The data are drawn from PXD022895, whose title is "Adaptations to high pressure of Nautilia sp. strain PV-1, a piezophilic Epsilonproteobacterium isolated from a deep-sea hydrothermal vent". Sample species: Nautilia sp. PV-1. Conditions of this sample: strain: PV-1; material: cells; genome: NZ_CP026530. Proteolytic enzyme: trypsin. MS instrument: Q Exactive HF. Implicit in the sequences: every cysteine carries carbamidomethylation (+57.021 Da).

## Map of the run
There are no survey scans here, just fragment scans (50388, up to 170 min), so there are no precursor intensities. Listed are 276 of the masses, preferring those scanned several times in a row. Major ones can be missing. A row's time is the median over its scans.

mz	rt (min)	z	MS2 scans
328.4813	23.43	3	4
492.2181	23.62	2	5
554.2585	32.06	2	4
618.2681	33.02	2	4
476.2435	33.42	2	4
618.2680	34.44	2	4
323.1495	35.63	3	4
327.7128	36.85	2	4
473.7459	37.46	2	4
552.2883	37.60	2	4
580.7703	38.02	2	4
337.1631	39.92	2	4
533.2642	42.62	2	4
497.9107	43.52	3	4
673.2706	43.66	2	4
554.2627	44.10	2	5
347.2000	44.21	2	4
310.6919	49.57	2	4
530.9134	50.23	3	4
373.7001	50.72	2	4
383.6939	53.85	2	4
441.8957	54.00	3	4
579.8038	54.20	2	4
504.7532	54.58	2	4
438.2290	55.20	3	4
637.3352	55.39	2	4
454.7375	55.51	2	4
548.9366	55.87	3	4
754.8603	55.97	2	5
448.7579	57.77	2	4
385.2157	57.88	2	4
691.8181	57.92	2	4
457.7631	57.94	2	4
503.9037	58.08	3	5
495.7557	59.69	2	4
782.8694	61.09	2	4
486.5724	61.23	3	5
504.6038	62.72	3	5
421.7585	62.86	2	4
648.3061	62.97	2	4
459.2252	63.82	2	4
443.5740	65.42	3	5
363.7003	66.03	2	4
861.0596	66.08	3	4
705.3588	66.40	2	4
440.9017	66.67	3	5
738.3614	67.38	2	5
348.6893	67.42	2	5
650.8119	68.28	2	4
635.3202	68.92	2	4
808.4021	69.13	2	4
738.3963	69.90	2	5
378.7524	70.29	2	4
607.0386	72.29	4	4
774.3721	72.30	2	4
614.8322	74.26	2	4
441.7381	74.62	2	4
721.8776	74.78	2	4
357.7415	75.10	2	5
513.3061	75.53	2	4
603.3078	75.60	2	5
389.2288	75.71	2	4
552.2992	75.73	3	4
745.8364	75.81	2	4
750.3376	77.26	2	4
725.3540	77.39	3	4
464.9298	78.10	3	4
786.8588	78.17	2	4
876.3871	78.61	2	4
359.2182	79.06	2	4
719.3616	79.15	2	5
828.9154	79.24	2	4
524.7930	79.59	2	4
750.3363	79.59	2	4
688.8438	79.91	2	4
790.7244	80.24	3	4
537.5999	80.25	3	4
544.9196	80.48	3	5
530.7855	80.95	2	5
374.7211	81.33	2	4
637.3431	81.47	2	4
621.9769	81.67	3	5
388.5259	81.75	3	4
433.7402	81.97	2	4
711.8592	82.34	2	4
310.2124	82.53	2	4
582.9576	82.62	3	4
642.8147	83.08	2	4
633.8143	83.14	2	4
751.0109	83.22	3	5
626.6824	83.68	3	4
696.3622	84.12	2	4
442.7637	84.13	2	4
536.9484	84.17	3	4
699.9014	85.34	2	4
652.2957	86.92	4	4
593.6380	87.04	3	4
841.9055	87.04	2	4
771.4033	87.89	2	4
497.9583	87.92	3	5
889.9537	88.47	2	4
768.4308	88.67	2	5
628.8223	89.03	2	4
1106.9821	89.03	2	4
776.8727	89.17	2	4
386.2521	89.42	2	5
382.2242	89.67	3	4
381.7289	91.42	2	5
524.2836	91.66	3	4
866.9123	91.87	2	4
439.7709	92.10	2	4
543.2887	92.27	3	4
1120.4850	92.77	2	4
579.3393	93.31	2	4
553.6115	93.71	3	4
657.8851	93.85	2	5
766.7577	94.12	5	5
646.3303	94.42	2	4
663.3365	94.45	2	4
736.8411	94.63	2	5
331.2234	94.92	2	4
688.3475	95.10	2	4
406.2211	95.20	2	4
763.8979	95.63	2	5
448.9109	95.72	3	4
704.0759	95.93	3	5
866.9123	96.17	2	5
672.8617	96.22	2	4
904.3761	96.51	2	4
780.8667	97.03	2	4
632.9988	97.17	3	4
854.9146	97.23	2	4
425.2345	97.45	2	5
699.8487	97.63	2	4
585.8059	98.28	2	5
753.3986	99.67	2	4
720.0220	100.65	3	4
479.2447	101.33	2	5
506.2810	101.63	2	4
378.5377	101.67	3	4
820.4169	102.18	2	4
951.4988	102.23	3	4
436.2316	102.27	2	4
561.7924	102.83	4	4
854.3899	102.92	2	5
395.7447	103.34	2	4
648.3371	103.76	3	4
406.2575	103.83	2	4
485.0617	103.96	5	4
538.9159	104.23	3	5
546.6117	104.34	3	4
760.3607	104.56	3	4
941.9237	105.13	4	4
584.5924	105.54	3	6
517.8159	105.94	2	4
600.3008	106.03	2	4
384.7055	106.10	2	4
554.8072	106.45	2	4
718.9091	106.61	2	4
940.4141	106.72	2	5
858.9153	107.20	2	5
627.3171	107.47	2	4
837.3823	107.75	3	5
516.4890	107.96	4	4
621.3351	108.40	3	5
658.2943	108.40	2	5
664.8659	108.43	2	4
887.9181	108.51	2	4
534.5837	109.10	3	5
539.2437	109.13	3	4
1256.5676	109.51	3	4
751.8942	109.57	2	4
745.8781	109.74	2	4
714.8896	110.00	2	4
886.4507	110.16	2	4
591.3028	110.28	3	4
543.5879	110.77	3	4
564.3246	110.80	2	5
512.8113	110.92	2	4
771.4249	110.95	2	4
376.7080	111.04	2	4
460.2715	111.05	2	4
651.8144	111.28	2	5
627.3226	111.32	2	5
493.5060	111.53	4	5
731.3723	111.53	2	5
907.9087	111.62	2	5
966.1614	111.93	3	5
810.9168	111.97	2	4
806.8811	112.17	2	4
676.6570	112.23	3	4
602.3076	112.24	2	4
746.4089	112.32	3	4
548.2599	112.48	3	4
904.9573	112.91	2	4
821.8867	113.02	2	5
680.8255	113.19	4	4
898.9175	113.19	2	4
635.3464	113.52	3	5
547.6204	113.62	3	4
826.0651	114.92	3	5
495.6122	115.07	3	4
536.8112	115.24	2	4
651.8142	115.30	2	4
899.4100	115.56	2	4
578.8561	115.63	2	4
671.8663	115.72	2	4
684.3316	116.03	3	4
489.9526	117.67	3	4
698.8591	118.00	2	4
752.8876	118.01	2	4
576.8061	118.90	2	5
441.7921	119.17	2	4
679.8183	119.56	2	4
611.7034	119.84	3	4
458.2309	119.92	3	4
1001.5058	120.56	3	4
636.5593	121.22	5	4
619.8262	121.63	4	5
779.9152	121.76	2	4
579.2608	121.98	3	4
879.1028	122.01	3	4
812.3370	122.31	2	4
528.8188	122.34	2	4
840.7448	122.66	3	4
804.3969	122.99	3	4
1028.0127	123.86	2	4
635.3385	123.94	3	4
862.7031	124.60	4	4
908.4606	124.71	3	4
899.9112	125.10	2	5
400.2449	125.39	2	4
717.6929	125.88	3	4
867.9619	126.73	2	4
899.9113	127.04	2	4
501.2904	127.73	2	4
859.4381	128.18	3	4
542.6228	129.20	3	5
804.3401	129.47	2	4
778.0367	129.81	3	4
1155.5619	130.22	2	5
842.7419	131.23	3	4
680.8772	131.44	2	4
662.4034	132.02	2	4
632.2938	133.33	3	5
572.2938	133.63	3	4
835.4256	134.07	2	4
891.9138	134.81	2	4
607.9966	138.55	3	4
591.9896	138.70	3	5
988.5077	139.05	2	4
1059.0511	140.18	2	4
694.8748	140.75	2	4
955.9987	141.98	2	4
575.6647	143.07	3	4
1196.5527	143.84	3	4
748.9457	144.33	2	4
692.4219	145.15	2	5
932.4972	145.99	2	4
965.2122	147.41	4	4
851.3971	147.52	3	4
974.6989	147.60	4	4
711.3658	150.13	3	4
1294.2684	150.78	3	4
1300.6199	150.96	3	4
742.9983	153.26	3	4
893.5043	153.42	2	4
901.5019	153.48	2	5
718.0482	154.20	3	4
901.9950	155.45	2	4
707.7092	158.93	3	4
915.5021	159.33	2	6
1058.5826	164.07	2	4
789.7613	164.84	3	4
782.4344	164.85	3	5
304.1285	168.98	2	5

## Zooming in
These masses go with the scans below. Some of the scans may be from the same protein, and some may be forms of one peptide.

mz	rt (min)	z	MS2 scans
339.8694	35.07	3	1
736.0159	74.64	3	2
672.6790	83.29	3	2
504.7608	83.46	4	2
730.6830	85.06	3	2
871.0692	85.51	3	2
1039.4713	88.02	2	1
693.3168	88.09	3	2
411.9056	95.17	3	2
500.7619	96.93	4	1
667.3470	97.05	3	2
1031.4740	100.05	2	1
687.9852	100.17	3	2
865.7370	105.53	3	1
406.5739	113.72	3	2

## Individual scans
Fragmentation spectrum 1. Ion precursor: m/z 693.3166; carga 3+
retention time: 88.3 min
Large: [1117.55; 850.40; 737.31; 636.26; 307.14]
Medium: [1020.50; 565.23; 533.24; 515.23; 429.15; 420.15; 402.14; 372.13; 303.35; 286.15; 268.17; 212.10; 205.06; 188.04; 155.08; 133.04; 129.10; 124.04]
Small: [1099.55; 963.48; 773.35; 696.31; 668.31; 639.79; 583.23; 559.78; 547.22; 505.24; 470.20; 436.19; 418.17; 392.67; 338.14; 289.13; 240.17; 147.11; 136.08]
Sequence: GM(+15.99)NTIGPNCPGIITAEECK [high, 99%]
Protein: Succinate--CoA ligase [ADP-forming] subunit alpha (sucD, B9L5I5, Nautilia profundicola)
What each peak is: 737.31 y6, 1117.55 y10, 850.40 y7, 307.14 y2, 636.26 y5, 420.15 b4, 429.15 int. GPNC, 515.23 b5-H2O, 565.23 y4, 402.14 b4-H2O, 212.10 int. PN, 533.24 b5, 1020.50 y9, 205.06 b2, 268.17 int. IGP, 155.08 int. GP, 129.10 y1-H2O, 133.04 Imm-C(cam), 372.13 int. PNC, 436.19 y3, 773.35 y14++, 963.48 y8, 289.13 y2-H2O, 418.17 y3-H2O, 505.24 a5, 1099.55 y10-H2O, 547.22 y4-H2O, 696.31 y12++, 147.11 y1

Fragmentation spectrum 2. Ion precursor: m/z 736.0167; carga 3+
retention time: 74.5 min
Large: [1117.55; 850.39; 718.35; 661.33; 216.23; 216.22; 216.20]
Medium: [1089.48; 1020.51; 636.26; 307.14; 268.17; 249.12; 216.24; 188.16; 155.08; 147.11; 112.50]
Compared with scan 1, this peptide measures about 128.10 Da heavier. The peaks in common include that scan's y1, y2, y5, y7, y9 and y10. Moved by the same mass: that scan's b5 to 661.33 (b6 here).
Sequence: KGM(+15.99)NTIGPNCPGIITAEECK [fairly high, 90%]
Protein: Succinate--CoA ligase [ADP-forming] subunit alpha (sucD, B9L5I5, Nautilia profundicola)
What each peak is: 850.39 y7, 661.33 b6, 1117.55 y10, 718.35 b7, 307.14 y2, 1089.48 b10, 636.26 y5, 268.17 int. IGP, 1020.51 y9, 155.08 int. GP, 147.11 y1

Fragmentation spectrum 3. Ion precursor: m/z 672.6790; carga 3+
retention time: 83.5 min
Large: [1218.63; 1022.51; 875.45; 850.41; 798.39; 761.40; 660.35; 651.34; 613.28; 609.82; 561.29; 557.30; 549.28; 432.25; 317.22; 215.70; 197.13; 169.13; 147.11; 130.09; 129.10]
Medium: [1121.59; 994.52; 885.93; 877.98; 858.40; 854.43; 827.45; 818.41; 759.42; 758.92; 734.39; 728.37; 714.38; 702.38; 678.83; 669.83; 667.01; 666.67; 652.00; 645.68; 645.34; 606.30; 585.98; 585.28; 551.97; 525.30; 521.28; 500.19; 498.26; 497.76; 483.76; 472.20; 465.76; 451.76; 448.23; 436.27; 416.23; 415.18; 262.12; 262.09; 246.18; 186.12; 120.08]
Sequence: GGM(+15.99)THLGKPVFNTVEDAVK [high, 99%]
Protein: Succinate--CoA ligase [ADP-forming] subunit alpha (sucD, B9L5I5, Nautilia profundicola)
What each peak is: 147.11 y1, 1022.51 y9, 169.13 int. PV-CO, 129.10 y1-H2O, 875.45 y8, 761.40 y7, 651.34 precursor-CH4SO+++, 130.09 y1-NH3, 660.35 y6, 1218.63 y11, 850.41 b16++, 561.29 y5, 613.28 b6, 197.13 int. PV, 317.22 y3, 609.82 y11++, 549.28 b6-CH4SO, 432.25 y4, 798.39 b8, 734.39 b8-CH4SO, 246.18 y2, 472.20 a5, 500.19 b5, 667.01 precursor-NH3+++, 702.38 y13++, 759.42 y14++ isotope, 758.92 y14++, 827.45 y15++, 120.08 Imm-F, 585.28 a6, 186.12 int. GK, 885.93 b17++, 666.67 precursor-H2O+++, 1121.59 y10, 994.52 b10, 448.23 b9++, 262.09 b3, 877.98 y16++, 262.12 int. FN, 497.76 b10++, 669.83 b13-H2O++, 415.18 int. VEDA, 728.37 b14++, 436.27 int. HLGK, 678.83 b13++, 606.30 b7-CH4SO

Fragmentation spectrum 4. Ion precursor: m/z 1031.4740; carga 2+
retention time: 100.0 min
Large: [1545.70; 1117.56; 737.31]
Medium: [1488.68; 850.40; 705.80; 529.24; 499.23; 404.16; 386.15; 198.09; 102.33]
Compared with scan 1, this peptide measures about 15.99 Da lighter. Recurring here: that scan's y6, y7 and y10. Shifted by that mass: that scan's b4 to 404.16.
Sequence: GMNTIGPNCPGIITAEECK [fairly high, 90%]
Protein: Succinate--CoA ligase [ADP-forming] subunit alpha (sucD, B9L5I5, Nautilia profundicola)
What each peak is: 1545.70 y14, 1117.56 y10, 737.31 y6, 386.15 b4-H2O, 1488.68 y13, 404.16 b4, 850.40 y7, 499.23 b5-H2O

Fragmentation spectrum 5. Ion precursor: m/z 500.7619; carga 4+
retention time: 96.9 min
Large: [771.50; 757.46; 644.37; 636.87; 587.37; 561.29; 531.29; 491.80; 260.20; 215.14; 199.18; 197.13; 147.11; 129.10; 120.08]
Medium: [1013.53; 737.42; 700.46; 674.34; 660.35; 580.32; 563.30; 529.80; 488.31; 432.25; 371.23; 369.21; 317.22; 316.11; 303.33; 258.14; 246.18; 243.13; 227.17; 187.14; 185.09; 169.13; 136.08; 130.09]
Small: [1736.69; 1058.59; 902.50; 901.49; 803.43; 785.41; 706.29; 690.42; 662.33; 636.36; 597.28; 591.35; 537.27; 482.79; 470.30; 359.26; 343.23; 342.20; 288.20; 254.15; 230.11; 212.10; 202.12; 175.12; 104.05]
Relative to scan 3, this peptide measures about 16.00 Da lighter. Shared peaks include scan 3's y1, y2, y3, y4, y5 and y6. Moved by the same mass: that scan's b6 to 597.28.
Sequence: GGMTHLGKPVFNTVEDAVK [fairly high, 90%]
Protein: Succinate--CoA ligase [ADP-forming] subunit alpha (sucD, B9L5I5, Nautilia profundicola)
What each peak is: 147.11 y1, 561.29 y5, 129.10 y1-H2O, 120.08 Imm-F, 130.09 y1-NH3, 316.11 int. EDA, 246.18 y2, 660.35 y6, 317.22 y3, 563.30 b11++, 432.25 y4, 662.33 b13-NH3++, 597.28 b6, 104.05 Imm-M

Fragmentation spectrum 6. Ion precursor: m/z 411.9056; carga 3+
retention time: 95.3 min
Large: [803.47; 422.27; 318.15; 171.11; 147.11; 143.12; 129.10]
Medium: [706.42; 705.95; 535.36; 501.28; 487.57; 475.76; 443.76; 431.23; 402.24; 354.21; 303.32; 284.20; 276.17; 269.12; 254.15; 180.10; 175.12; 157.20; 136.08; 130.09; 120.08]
Sequence: IGIM(+15.99)PGNIFKK [high, 99%]
Protein: Succinate--CoA ligase [ADP-forming] subunit alpha (sucD, B9L5I5, Nautilia profundicola)
What each peak is: 803.47 y7, 129.10 y1-H2O, 143.12 a2, 171.11 b2, 147.11 y1, 318.15 int. GIM(+15.99), 422.27 y3, 431.23 b4, 130.09 y1-NH3, 120.08 Imm-F, 475.76 y8++, 443.76 y8-CH4SO++, 706.42 y6, 402.24 y7++, 276.17 int. FK, 269.12 int. PGN, 535.36 y4, 284.20 b3

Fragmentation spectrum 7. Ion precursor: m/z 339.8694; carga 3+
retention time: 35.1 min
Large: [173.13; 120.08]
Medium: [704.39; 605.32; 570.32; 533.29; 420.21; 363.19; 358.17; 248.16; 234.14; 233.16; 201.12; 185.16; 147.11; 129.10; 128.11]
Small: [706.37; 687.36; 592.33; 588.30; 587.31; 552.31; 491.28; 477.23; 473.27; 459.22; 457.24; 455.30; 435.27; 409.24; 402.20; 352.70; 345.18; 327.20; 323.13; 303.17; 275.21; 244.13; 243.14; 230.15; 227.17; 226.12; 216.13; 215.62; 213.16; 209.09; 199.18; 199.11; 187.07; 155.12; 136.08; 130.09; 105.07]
Sequence: SILVNKDTK [high, 99%]
Protein: Succinate--CoA ligase [ADP-forming] subunit alpha (sucD, B9L5I5, Nautilia profundicola)
What each peak is: 173.13 a2, 605.32 y5, 185.16 int. LV-CO, 248.16 y2, 129.10 y1-H2O, 704.39 y6, 147.11 y1, 358.17 int. NKD, 201.12 b2, 363.19 y3, 130.09 y1-NH3, 243.14 int. NK, 213.16 int. LV, 457.24 int. VNKD, 491.28 y4, 230.15 y2-H2O, 588.30 y5-NH3, 352.70 y6++, 345.18 y3-H2O, 199.18 int. IL-CO, 409.24 y7++, 587.31 y5-H2O, 216.13 int. KD-CO, 459.22 int. NKDT, 303.17 y5++, 473.27 y4-H2O, 244.13 int. KD, 227.17 int. IL, 327.20 int. LVN, 455.30 int. LVNK, 687.36 y6-NH3

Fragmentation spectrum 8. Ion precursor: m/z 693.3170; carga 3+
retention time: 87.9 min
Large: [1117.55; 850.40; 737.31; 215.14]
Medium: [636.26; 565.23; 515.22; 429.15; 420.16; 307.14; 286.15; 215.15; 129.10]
Same precursor as scan 1 and at about the same time. The peaks in common include scan 1's b4, y2, y4, y5, y6, y7 and y10.
Sequence: GM(+15.99)NTIGPNCPGIITAEECK [fairly high, 90%]
Protein: Succinate--CoA ligase [ADP-forming] subunit alpha (sucD, B9L5I5, Nautilia profundicola)
What each peak is: 1117.55 y10, 850.40 y7, 737.31 y6, 307.14 y2, 636.26 y5, 565.23 y4, 420.16 b4, 129.10 y1-H2O, 429.15 int. GPNC, 515.22 b5-H2O

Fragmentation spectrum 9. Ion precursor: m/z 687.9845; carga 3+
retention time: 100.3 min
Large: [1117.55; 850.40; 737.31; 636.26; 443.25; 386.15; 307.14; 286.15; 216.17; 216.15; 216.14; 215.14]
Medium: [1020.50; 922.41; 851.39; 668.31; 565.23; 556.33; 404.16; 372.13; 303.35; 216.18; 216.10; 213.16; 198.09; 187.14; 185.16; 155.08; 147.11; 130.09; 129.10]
The same neutral mass as scan 4, at another charge and at about the same time. Recurring here: scan 4's b4, y6, y7 and y10.
Sequence: GMNTIGPNCPGIITAEECK [high, 99%]
Protein: Succinate--CoA ligase [ADP-forming] subunit alpha (sucD, B9L5I5, Nautilia profundicola)
What each peak is: 737.31 y6, 1117.55 y10, 850.40 y7, 636.26 y5, 307.14 y2, 386.15 b4-H2O, 215.14 int. TI, 129.10 y1-H2O, 187.14 int. TI-CO, 1020.50 y9, 404.16 b4, 147.11 y1, 565.23 y4, 198.09 int. NT-H2O, 155.08 int. GP, 372.13 int. PNC, 130.09 y1-NH3, 216.10 int. NT

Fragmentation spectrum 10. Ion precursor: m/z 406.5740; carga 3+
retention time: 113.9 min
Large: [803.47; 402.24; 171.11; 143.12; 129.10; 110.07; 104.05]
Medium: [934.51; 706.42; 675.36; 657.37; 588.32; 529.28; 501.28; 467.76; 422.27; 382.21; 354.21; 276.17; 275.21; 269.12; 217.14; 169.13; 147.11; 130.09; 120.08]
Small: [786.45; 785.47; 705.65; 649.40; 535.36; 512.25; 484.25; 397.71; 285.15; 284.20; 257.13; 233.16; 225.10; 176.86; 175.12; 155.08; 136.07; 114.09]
Compared with scan 6, the neutral mass is about 15.99 Da lighter. Shared peaks include scan 6's b2, b3, y1, y3, y4, y6, y7 and y7++. Moved by the same mass, divided by the ion's charge: scan 6's y8++ to 467.76.
Sequence: IGIMPGNIFKK [high, 99%]
Protein: Succinate--CoA ligase [ADP-forming] subunit alpha (sucD, B9L5I5, Nautilia profundicola)
What each peak is: 803.47 y7, 402.24 y7++, 143.12 a2, 171.11 b2, 104.05 Imm-M, 129.10 y1-H2O, 706.42 y6, 269.12 int. PGN, 147.11 y1, 422.27 y3, 382.21 int. PGNI, 276.17 int. FK, 467.76 y8++, 120.08 Imm-F, 529.28 int. PGNIF, 130.09 y1-NH3, 275.21 y2, 934.51 y8, 657.37 int. PGNIFK, 284.20 b3, 786.45 y7-NH3, 155.08 int. PG, 649.40 y5, 535.36 y4, 285.15 int. GNI

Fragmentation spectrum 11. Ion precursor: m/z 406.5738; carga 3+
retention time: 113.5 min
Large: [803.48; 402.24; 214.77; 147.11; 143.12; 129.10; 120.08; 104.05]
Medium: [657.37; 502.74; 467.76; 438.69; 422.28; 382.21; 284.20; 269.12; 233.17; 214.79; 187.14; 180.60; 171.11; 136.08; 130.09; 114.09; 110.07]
Same precursor as scan 10 and at about the same time. Recurring here: that scan's b2, b3, y1, y3, y7, y7++ and y8++.
Sequence: IGIMPGNIFKK [high, 99%]
Protein: Succinate--CoA ligase [ADP-forming] subunit alpha (sucD, B9L5I5, Nautilia profundicola)
What each peak is: 803.48 y7, 402.24 y7++, 129.10 y1-H2O, 104.05 Imm-M, 120.08 Imm-F, 143.12 a2, 147.11 y1, 171.11 b2, 130.09 y1-NH3, 382.21 int. PGNI, 422.28 y3, 657.37 int. PGNIFK, 467.76 y8++, 269.12 int. PGN, 284.20 b3

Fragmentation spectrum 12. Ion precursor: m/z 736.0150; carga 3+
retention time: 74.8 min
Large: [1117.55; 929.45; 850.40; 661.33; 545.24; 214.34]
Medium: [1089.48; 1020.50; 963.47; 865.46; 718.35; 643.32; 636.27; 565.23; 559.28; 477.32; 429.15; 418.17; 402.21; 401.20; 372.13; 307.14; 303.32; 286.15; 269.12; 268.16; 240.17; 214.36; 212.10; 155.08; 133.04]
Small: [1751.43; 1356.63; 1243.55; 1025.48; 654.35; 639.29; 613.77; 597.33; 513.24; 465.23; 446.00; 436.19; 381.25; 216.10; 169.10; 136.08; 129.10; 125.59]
Same precursor as scan 2 and at about the same time. Shared peaks include scan 2's b6, b7, b10, y2, y5, y7, y9 and y10.
Sequence: KGM(+15.99)NTIGPNCPGIITAEECK [high, 99%]
Protein: Succinate--CoA ligase [ADP-forming] subunit alpha (sucD, B9L5I5, Nautilia profundicola)
What each peak is: 850.40 y7, 1117.55 y10, 661.33 b6, 545.24 b10++, 929.45 b9, 718.35 b7, 307.14 y2, 268.16 int. IGP, 1020.50 y9, 559.28 y10++, 1089.48 b10, 636.27 y5, 269.12 int. GPN, 155.08 int. GP, 429.15 int. GPNC, 133.04 Imm-C(cam), 963.47 y8, 212.10 int. PN, 372.13 int. PNC, 565.23 y4, 643.32 b6-H2O, 418.17 y3-H2O, 436.19 y3, 1356.63 b13, 1025.48 b10-CH4SO, 381.25 int. PGII, 129.10 y1-H2O, 613.77 b12-NH3++, 169.10 b2-NH3, 654.35 b7-CH4SO, 1243.55 b12, 639.29 y11++, 465.23 b9++, 216.10 int. NT, 597.33 b6-CH4SO

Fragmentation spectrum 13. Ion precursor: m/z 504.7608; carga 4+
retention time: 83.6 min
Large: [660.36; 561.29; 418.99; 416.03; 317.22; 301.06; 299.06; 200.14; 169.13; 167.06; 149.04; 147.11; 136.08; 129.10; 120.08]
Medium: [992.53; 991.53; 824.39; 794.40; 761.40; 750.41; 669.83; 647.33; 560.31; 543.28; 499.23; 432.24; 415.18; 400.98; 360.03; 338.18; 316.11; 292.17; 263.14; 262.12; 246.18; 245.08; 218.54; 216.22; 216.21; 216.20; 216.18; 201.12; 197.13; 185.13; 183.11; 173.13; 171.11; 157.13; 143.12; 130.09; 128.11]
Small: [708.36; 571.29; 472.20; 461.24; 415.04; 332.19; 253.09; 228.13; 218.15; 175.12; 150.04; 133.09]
Same neutral mass as scan 3, at another charge and at about the same time. The peaks in common include scan 3's y1, y2, y3, y4, y5, y6 and y7.
Sequence: GGM(+15.99)THLGKPVFNTVEDAVK [fairly high, 90%]
Protein: Succinate--CoA ligase [ADP-forming] subunit alpha (sucD, B9L5I5, Nautilia profundicola)
What each peak is: 561.29 y5, 120.08 Imm-F, 129.10 y1-H2O, 147.11 y1, 317.22 y3, 660.36 y6, 432.24 y4, 669.83 b13-H2O++, 750.41 y14-NH3++, 130.09 y1-NH3, 543.28 y5-H2O, 415.18 int. VEDA, 246.18 y2, 316.11 int. EDA, 761.40 y7, 499.23 int. M(+15.99)THL, 571.29 b11++

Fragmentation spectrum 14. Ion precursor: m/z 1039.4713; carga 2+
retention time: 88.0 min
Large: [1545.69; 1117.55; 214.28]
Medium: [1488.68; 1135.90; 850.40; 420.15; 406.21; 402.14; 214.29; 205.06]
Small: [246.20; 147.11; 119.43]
The same neutral mass as scan 1, in a different charge state and at about the same time. Shared peaks include that scan's b2, b4, y1, y7 and y10.
Sequence: GM(+15.99)NTIGPNCPGIITAEECK [fairly high, 90%]
Protein: Succinate--CoA ligase [ADP-forming] subunit alpha (sucD, B9L5I5, Nautilia profundicola)
What each peak is: 1117.55 y10, 1545.69 y14, 205.06 b2, 1488.68 y13, 402.14 b4-H2O, 850.40 y7, 420.15 b4, 147.11 y1

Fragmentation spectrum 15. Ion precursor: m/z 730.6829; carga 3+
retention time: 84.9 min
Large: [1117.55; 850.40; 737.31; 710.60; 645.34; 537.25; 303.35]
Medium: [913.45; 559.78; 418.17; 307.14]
Against scan 12, this peptide measures about 16.00 Da lighter. Recurring here: scan 12's y2, y7 and y10. Shifted by that mass, divided by the ion's charge: scan 12's b6 to 645.34, b9 to 913.45, b10++ to 537.25.
Sequence: KGMNTIGPNCPGIITAEECK [fairly high, 90%]
Protein: Succinate--CoA ligase [ADP-forming] subunit alpha (sucD, B9L5I5, Nautilia profundicola)
What each peak is: 737.31 y6, 850.40 y7, 1117.55 y10, 537.25 b10++, 645.34 b6, 307.14 y2, 913.45 b9, 418.17 y3-H2O

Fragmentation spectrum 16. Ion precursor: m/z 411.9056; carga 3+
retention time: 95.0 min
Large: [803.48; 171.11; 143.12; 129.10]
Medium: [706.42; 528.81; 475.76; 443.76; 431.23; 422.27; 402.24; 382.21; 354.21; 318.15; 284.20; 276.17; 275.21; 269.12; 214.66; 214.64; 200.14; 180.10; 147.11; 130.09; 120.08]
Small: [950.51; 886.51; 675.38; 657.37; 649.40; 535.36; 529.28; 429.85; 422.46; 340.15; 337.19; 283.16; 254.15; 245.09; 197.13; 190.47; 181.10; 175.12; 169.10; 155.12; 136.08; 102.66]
Same precursor as scan 6 and at about the same time. Shared peaks include scan 6's b4, y1, y3, y4, y6, y7, y7++ and y8++.
Sequence: IGIM(+15.99)PGNIFKK [high, 99%]
Protein: Succinate--CoA ligase [ADP-forming] subunit alpha (sucD, B9L5I5, Nautilia profundicola)
What each peak is: 803.48 y7, 129.10 y1-H2O, 143.12 a2, 171.11 b2, 147.11 y1, 318.15 int. GIM(+15.99), 422.27 y3, 276.17 int. FK, 402.24 y7++, 269.12 int. PGN, 382.21 int. PGNI, 431.23 b4, 120.08 Imm-F, 275.21 y2, 443.76 y8-CH4SO++, 475.76 y8++, 130.09 y1-NH3, 706.42 y6, 284.20 b3, 657.37 int. PGNIFK, 950.51 y8, 649.40 y5, 886.51 y8-CH4SO, 529.28 int. PGNIF, 245.09 int. M(+15.99)P, 535.36 y4

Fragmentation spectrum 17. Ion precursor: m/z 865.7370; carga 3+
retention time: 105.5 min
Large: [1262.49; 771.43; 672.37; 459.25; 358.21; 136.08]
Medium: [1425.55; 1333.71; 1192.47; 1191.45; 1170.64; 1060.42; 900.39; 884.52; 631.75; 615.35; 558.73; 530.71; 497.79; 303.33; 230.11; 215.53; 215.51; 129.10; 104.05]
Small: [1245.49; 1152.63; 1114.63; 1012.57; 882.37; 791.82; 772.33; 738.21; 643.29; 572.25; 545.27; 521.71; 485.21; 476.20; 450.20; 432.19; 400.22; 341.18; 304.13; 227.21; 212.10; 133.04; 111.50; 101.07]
Sequence: EGTFHAEQCMAYGTQIVGGVTPNK [high, 99%]
Protein: Succinate--CoA ligase [ADP-forming] subunit alpha (sucD, B9L5I5, Nautilia profundicola)
What each peak is: 358.21 y3, 672.37 y7, 771.43 y8, 136.08 Imm-Y, 1262.49 b11, 459.25 y4, 884.52 y9, 530.71 b9++, 1060.42 b9, 1425.55 b12, 615.35 y6, 900.39 b8, 1170.64 y12, 129.10 y1-H2O, 631.75 b11++, 230.11 int. TQ, 1191.45 b10, 1333.71 y13, 497.79 y10-H2O++, 104.05 Imm-M, 1012.57 y10, 882.37 b8-H2O, 772.33 b7, 1152.63 y12-H2O, 133.04 Imm-C(cam), 521.71 b9-H2O++, 572.25 b5, 101.07 Imm-Q, 643.29 b6, 212.10 int. PN, 341.18 y3-NH3, 450.20 int. YGTQ, 400.22 int. GTQI

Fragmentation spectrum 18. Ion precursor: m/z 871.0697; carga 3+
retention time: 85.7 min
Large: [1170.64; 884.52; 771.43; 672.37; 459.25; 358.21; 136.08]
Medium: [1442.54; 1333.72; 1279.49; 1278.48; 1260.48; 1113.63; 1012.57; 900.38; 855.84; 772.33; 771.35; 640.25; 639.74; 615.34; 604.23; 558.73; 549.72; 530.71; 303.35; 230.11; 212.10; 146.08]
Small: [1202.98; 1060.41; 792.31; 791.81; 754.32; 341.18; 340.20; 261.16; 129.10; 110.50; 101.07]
Compared with scan 17, this peptide measures about 16.00 Da heavier. Shared peaks include scan 17's y4, y6, y7, y8, y9, y10, y12 and y13. Moved by the same mass, divided by the ion's charge: scan 17's b11 to 1278.48, b11++ to 639.74.
Sequence: EGTFHAEQCM(+15.99)AYGTQIVGGVTPNK [high, 99%]
Protein: Succinate--CoA ligase [ADP-forming] subunit alpha (sucD, B9L5I5, Nautilia profundicola)
What each peak is: 358.21 y3, 771.43 y8, 672.37 y7, 1170.64 y12, 136.08 Imm-Y, 884.52 y9, 459.25 y4, 1279.49 b11 isotope, 1278.48 b11, 1113.63 y11, 900.38 b8, 615.34 y6, 772.33 b7, 212.10 int. PN, 530.71 b9++, 1333.72 y13, 1260.48 b11-H2O, 604.23 b10++, 855.84 b15-NH3++, 640.25 b11++ isotope, 230.11 int. TQ, 639.74 b11++, 1012.57 y10, 792.31 b14-NH3++ isotope, 261.16 y2, 754.32 b7-H2O, 1060.41 b9, 791.81 b14-NH3++, 340.20 y3-H2O, 341.18 y3-NH3, 129.10 y1-H2O, 101.07 Imm-Q

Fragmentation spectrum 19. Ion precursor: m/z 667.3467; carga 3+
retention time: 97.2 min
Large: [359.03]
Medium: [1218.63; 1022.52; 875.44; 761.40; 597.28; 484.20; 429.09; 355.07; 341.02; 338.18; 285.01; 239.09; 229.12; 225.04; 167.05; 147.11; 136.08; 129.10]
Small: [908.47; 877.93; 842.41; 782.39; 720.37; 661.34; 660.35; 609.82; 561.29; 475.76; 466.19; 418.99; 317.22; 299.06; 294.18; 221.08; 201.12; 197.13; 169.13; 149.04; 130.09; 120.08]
The same neutral mass as scan 5, in a different charge state and at about the same time. Recurring here: that scan's b6, y1, y3, y5 and y6.
Sequence: GGMTHLGKPVFNTVEDAVK [high, 99%]
Protein: Succinate--CoA ligase [ADP-forming] subunit alpha (sucD, B9L5I5, Nautilia profundicola)
What each peak is: 129.10 y1-H2O, 147.11 y1, 875.44 y8, 484.20 b5, 1218.63 y11, 597.28 b6, 761.40 y7, 1022.52 y9, 782.39 b8, 130.09 y1-NH3, 842.41 b16++, 120.08 Imm-F, 660.35 y6, 317.22 y3, 661.34 precursor-H2O+++, 466.19 b5-H2O, 609.82 y11++, 877.93 b17++, 720.37 b14++, 561.29 y5

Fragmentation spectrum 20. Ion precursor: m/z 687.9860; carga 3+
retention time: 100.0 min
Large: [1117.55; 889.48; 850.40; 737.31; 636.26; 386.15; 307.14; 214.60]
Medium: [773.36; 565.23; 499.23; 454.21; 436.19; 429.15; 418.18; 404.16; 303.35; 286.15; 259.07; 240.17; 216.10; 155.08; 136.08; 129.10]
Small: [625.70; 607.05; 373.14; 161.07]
Same neutral mass as scan 4, in a different charge state and at about the same time. Shared peaks include that scan's b4, y6, y7 and y10.
Sequence: GMNTIGPNCPGIITAEECK [high, 99%]
Protein: Succinate--CoA ligase [ADP-forming] subunit alpha (sucD, B9L5I5, Nautilia profundicola)
What each peak is: 737.31 y6, 850.40 y7, 1117.55 y10, 636.26 y5, 307.14 y2, 386.15 b4-H2O, 565.23 y4, 499.23 b5-H2O, 404.16 b4, 429.15 int. GPNC, 155.08 int. GP, 773.36 y14++, 129.10 y1-H2O, 436.19 y3, 216.10 int. NT, 418.18 y3-H2O, 161.07 a2

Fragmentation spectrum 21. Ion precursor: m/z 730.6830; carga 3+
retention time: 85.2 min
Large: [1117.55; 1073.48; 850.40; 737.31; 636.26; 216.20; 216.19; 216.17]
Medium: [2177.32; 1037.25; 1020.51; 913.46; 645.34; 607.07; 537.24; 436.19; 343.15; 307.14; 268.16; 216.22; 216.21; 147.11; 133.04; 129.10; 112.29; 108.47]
The same precursor as scan 15 and at about the same time. Recurring here: that scan's b6, b9, b10++, y2, y6, y7 and y10.
Sequence: KGMNTIGPNCPGIITAEECK [high, 99%]
Protein: Succinate--CoA ligase [ADP-forming] subunit alpha (sucD, B9L5I5, Nautilia profundicola)
What each peak is: 850.40 y7, 737.31 y6, 1117.55 y10, 1073.48 b10, 636.26 y5, 307.14 y2, 645.34 b6, 268.16 int. IGP, 913.46 b9, 1020.51 y9, 147.11 y1, 129.10 y1-H2O, 133.04 Imm-C(cam), 537.24 b10++, 436.19 y3

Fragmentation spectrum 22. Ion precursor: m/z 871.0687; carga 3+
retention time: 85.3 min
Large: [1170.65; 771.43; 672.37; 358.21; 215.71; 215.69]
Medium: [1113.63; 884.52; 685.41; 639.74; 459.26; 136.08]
The same precursor as scan 18 and at about the same time. The peaks in common include scan 18's b11++, y3, y4, y7, y8, y9, y11 and y12.
Sequence: EGTFHAEQCM(+15.99)AYGTQIVGGVTPNK [fairly high, 90%]
Protein: Succinate--CoA ligase [ADP-forming] subunit alpha (sucD, B9L5I5, Nautilia profundicola)
What each peak is: 358.21 y3, 771.43 y8, 672.37 y7, 1170.65 y12, 136.08 Imm-Y, 884.52 y9, 1113.63 y11, 459.26 y4, 639.74 b11++

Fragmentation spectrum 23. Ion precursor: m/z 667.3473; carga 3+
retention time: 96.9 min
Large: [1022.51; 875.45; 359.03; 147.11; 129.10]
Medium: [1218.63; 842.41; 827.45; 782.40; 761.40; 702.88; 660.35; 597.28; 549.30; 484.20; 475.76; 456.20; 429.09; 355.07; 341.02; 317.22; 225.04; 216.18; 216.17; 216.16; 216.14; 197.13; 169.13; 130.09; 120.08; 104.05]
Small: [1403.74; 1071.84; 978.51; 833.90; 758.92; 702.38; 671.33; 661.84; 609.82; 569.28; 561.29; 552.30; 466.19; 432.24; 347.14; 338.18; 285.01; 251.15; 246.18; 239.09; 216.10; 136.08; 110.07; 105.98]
Same neutral mass as scan 5, at another charge and at about the same time. Shared peaks include scan 5's b6, y1, y2, y3, y4, y5 and y6.
Sequence: GGMTHLGKPVFNTVEDAVK [high, 99%]
Protein: Succinate--CoA ligase [ADP-forming] subunit alpha (sucD, B9L5I5, Nautilia profundicola)
What each peak is: 147.11 y1, 1022.51 y9, 129.10 y1-H2O, 875.45 y8, 761.40 y7, 597.28 b6, 169.13 int. PV-CO, 842.41 b16++, 660.35 y6, 1218.63 y11, 782.40 b8, 317.22 y3, 130.09 y1-NH3, 120.08 Imm-F, 104.05 Imm-M, 456.20 a5, 484.20 b5, 197.13 int. PV, 827.45 y15++, 251.15 int. HL, 609.82 y11++, 432.24 y4, 110.07 Imm-H, 702.38 y13++, 758.92 y14++, 833.90 b16-NH3++, 569.28 a6, 978.51 b10, 466.19 b5-H2O, 561.29 y5, 1403.74 y13, 661.84 b13-H2O++, 347.14 b4, 216.10 int. NT, 246.18 y2

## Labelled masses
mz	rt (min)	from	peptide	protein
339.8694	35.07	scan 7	SILVNKDTK	sucD
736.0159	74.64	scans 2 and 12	KGM(+15.99)NTIGPNCPGIITAEECK	sucD
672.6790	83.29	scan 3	GGM(+15.99)THLGKPVFNTVEDAVK	sucD
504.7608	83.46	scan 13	GGM(+15.99)THLGKPVFNTVEDAVK	sucD
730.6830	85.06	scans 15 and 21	KGMNTIGPNCPGIITAEECK	sucD
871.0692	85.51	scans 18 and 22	EGTFHAEQCM(+15.99)AYGTQIVGGVTPNK	sucD
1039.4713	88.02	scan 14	GM(+15.99)NTIGPNCPGIITAEECK	sucD
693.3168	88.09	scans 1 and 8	GM(+15.99)NTIGPNCPGIITAEECK	sucD
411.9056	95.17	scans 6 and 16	IGIM(+15.99)PGNIFKK	sucD
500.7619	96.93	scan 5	GGMTHLGKPVFNTVEDAVK	sucD
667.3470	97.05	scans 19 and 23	GGMTHLGKPVFNTVEDAVK	sucD
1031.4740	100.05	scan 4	GMNTIGPNCPGIITAEECK	sucD
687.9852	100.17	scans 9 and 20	GMNTIGPNCPGIITAEECK	sucD
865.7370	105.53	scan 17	EGTFHAEQCMAYGTQIVGGVTPNK	sucD
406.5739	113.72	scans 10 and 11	IGIMPGNIFKK	sucD

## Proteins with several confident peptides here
- Scans 1, 2, 3, 4, 5, 6, 7, 8, 9, 10, 11, 12, 13, 14, 15, 16, 17, 18, 19, 20, 21, 22 and 23: 6 peptides of Succinate--CoA ligase [ADP-forming] subunit alpha (sucD, B9L5I5, Nautilia profundicola). These scans cover residues 2-10, 20-62 and 115-145 of its 292 residues.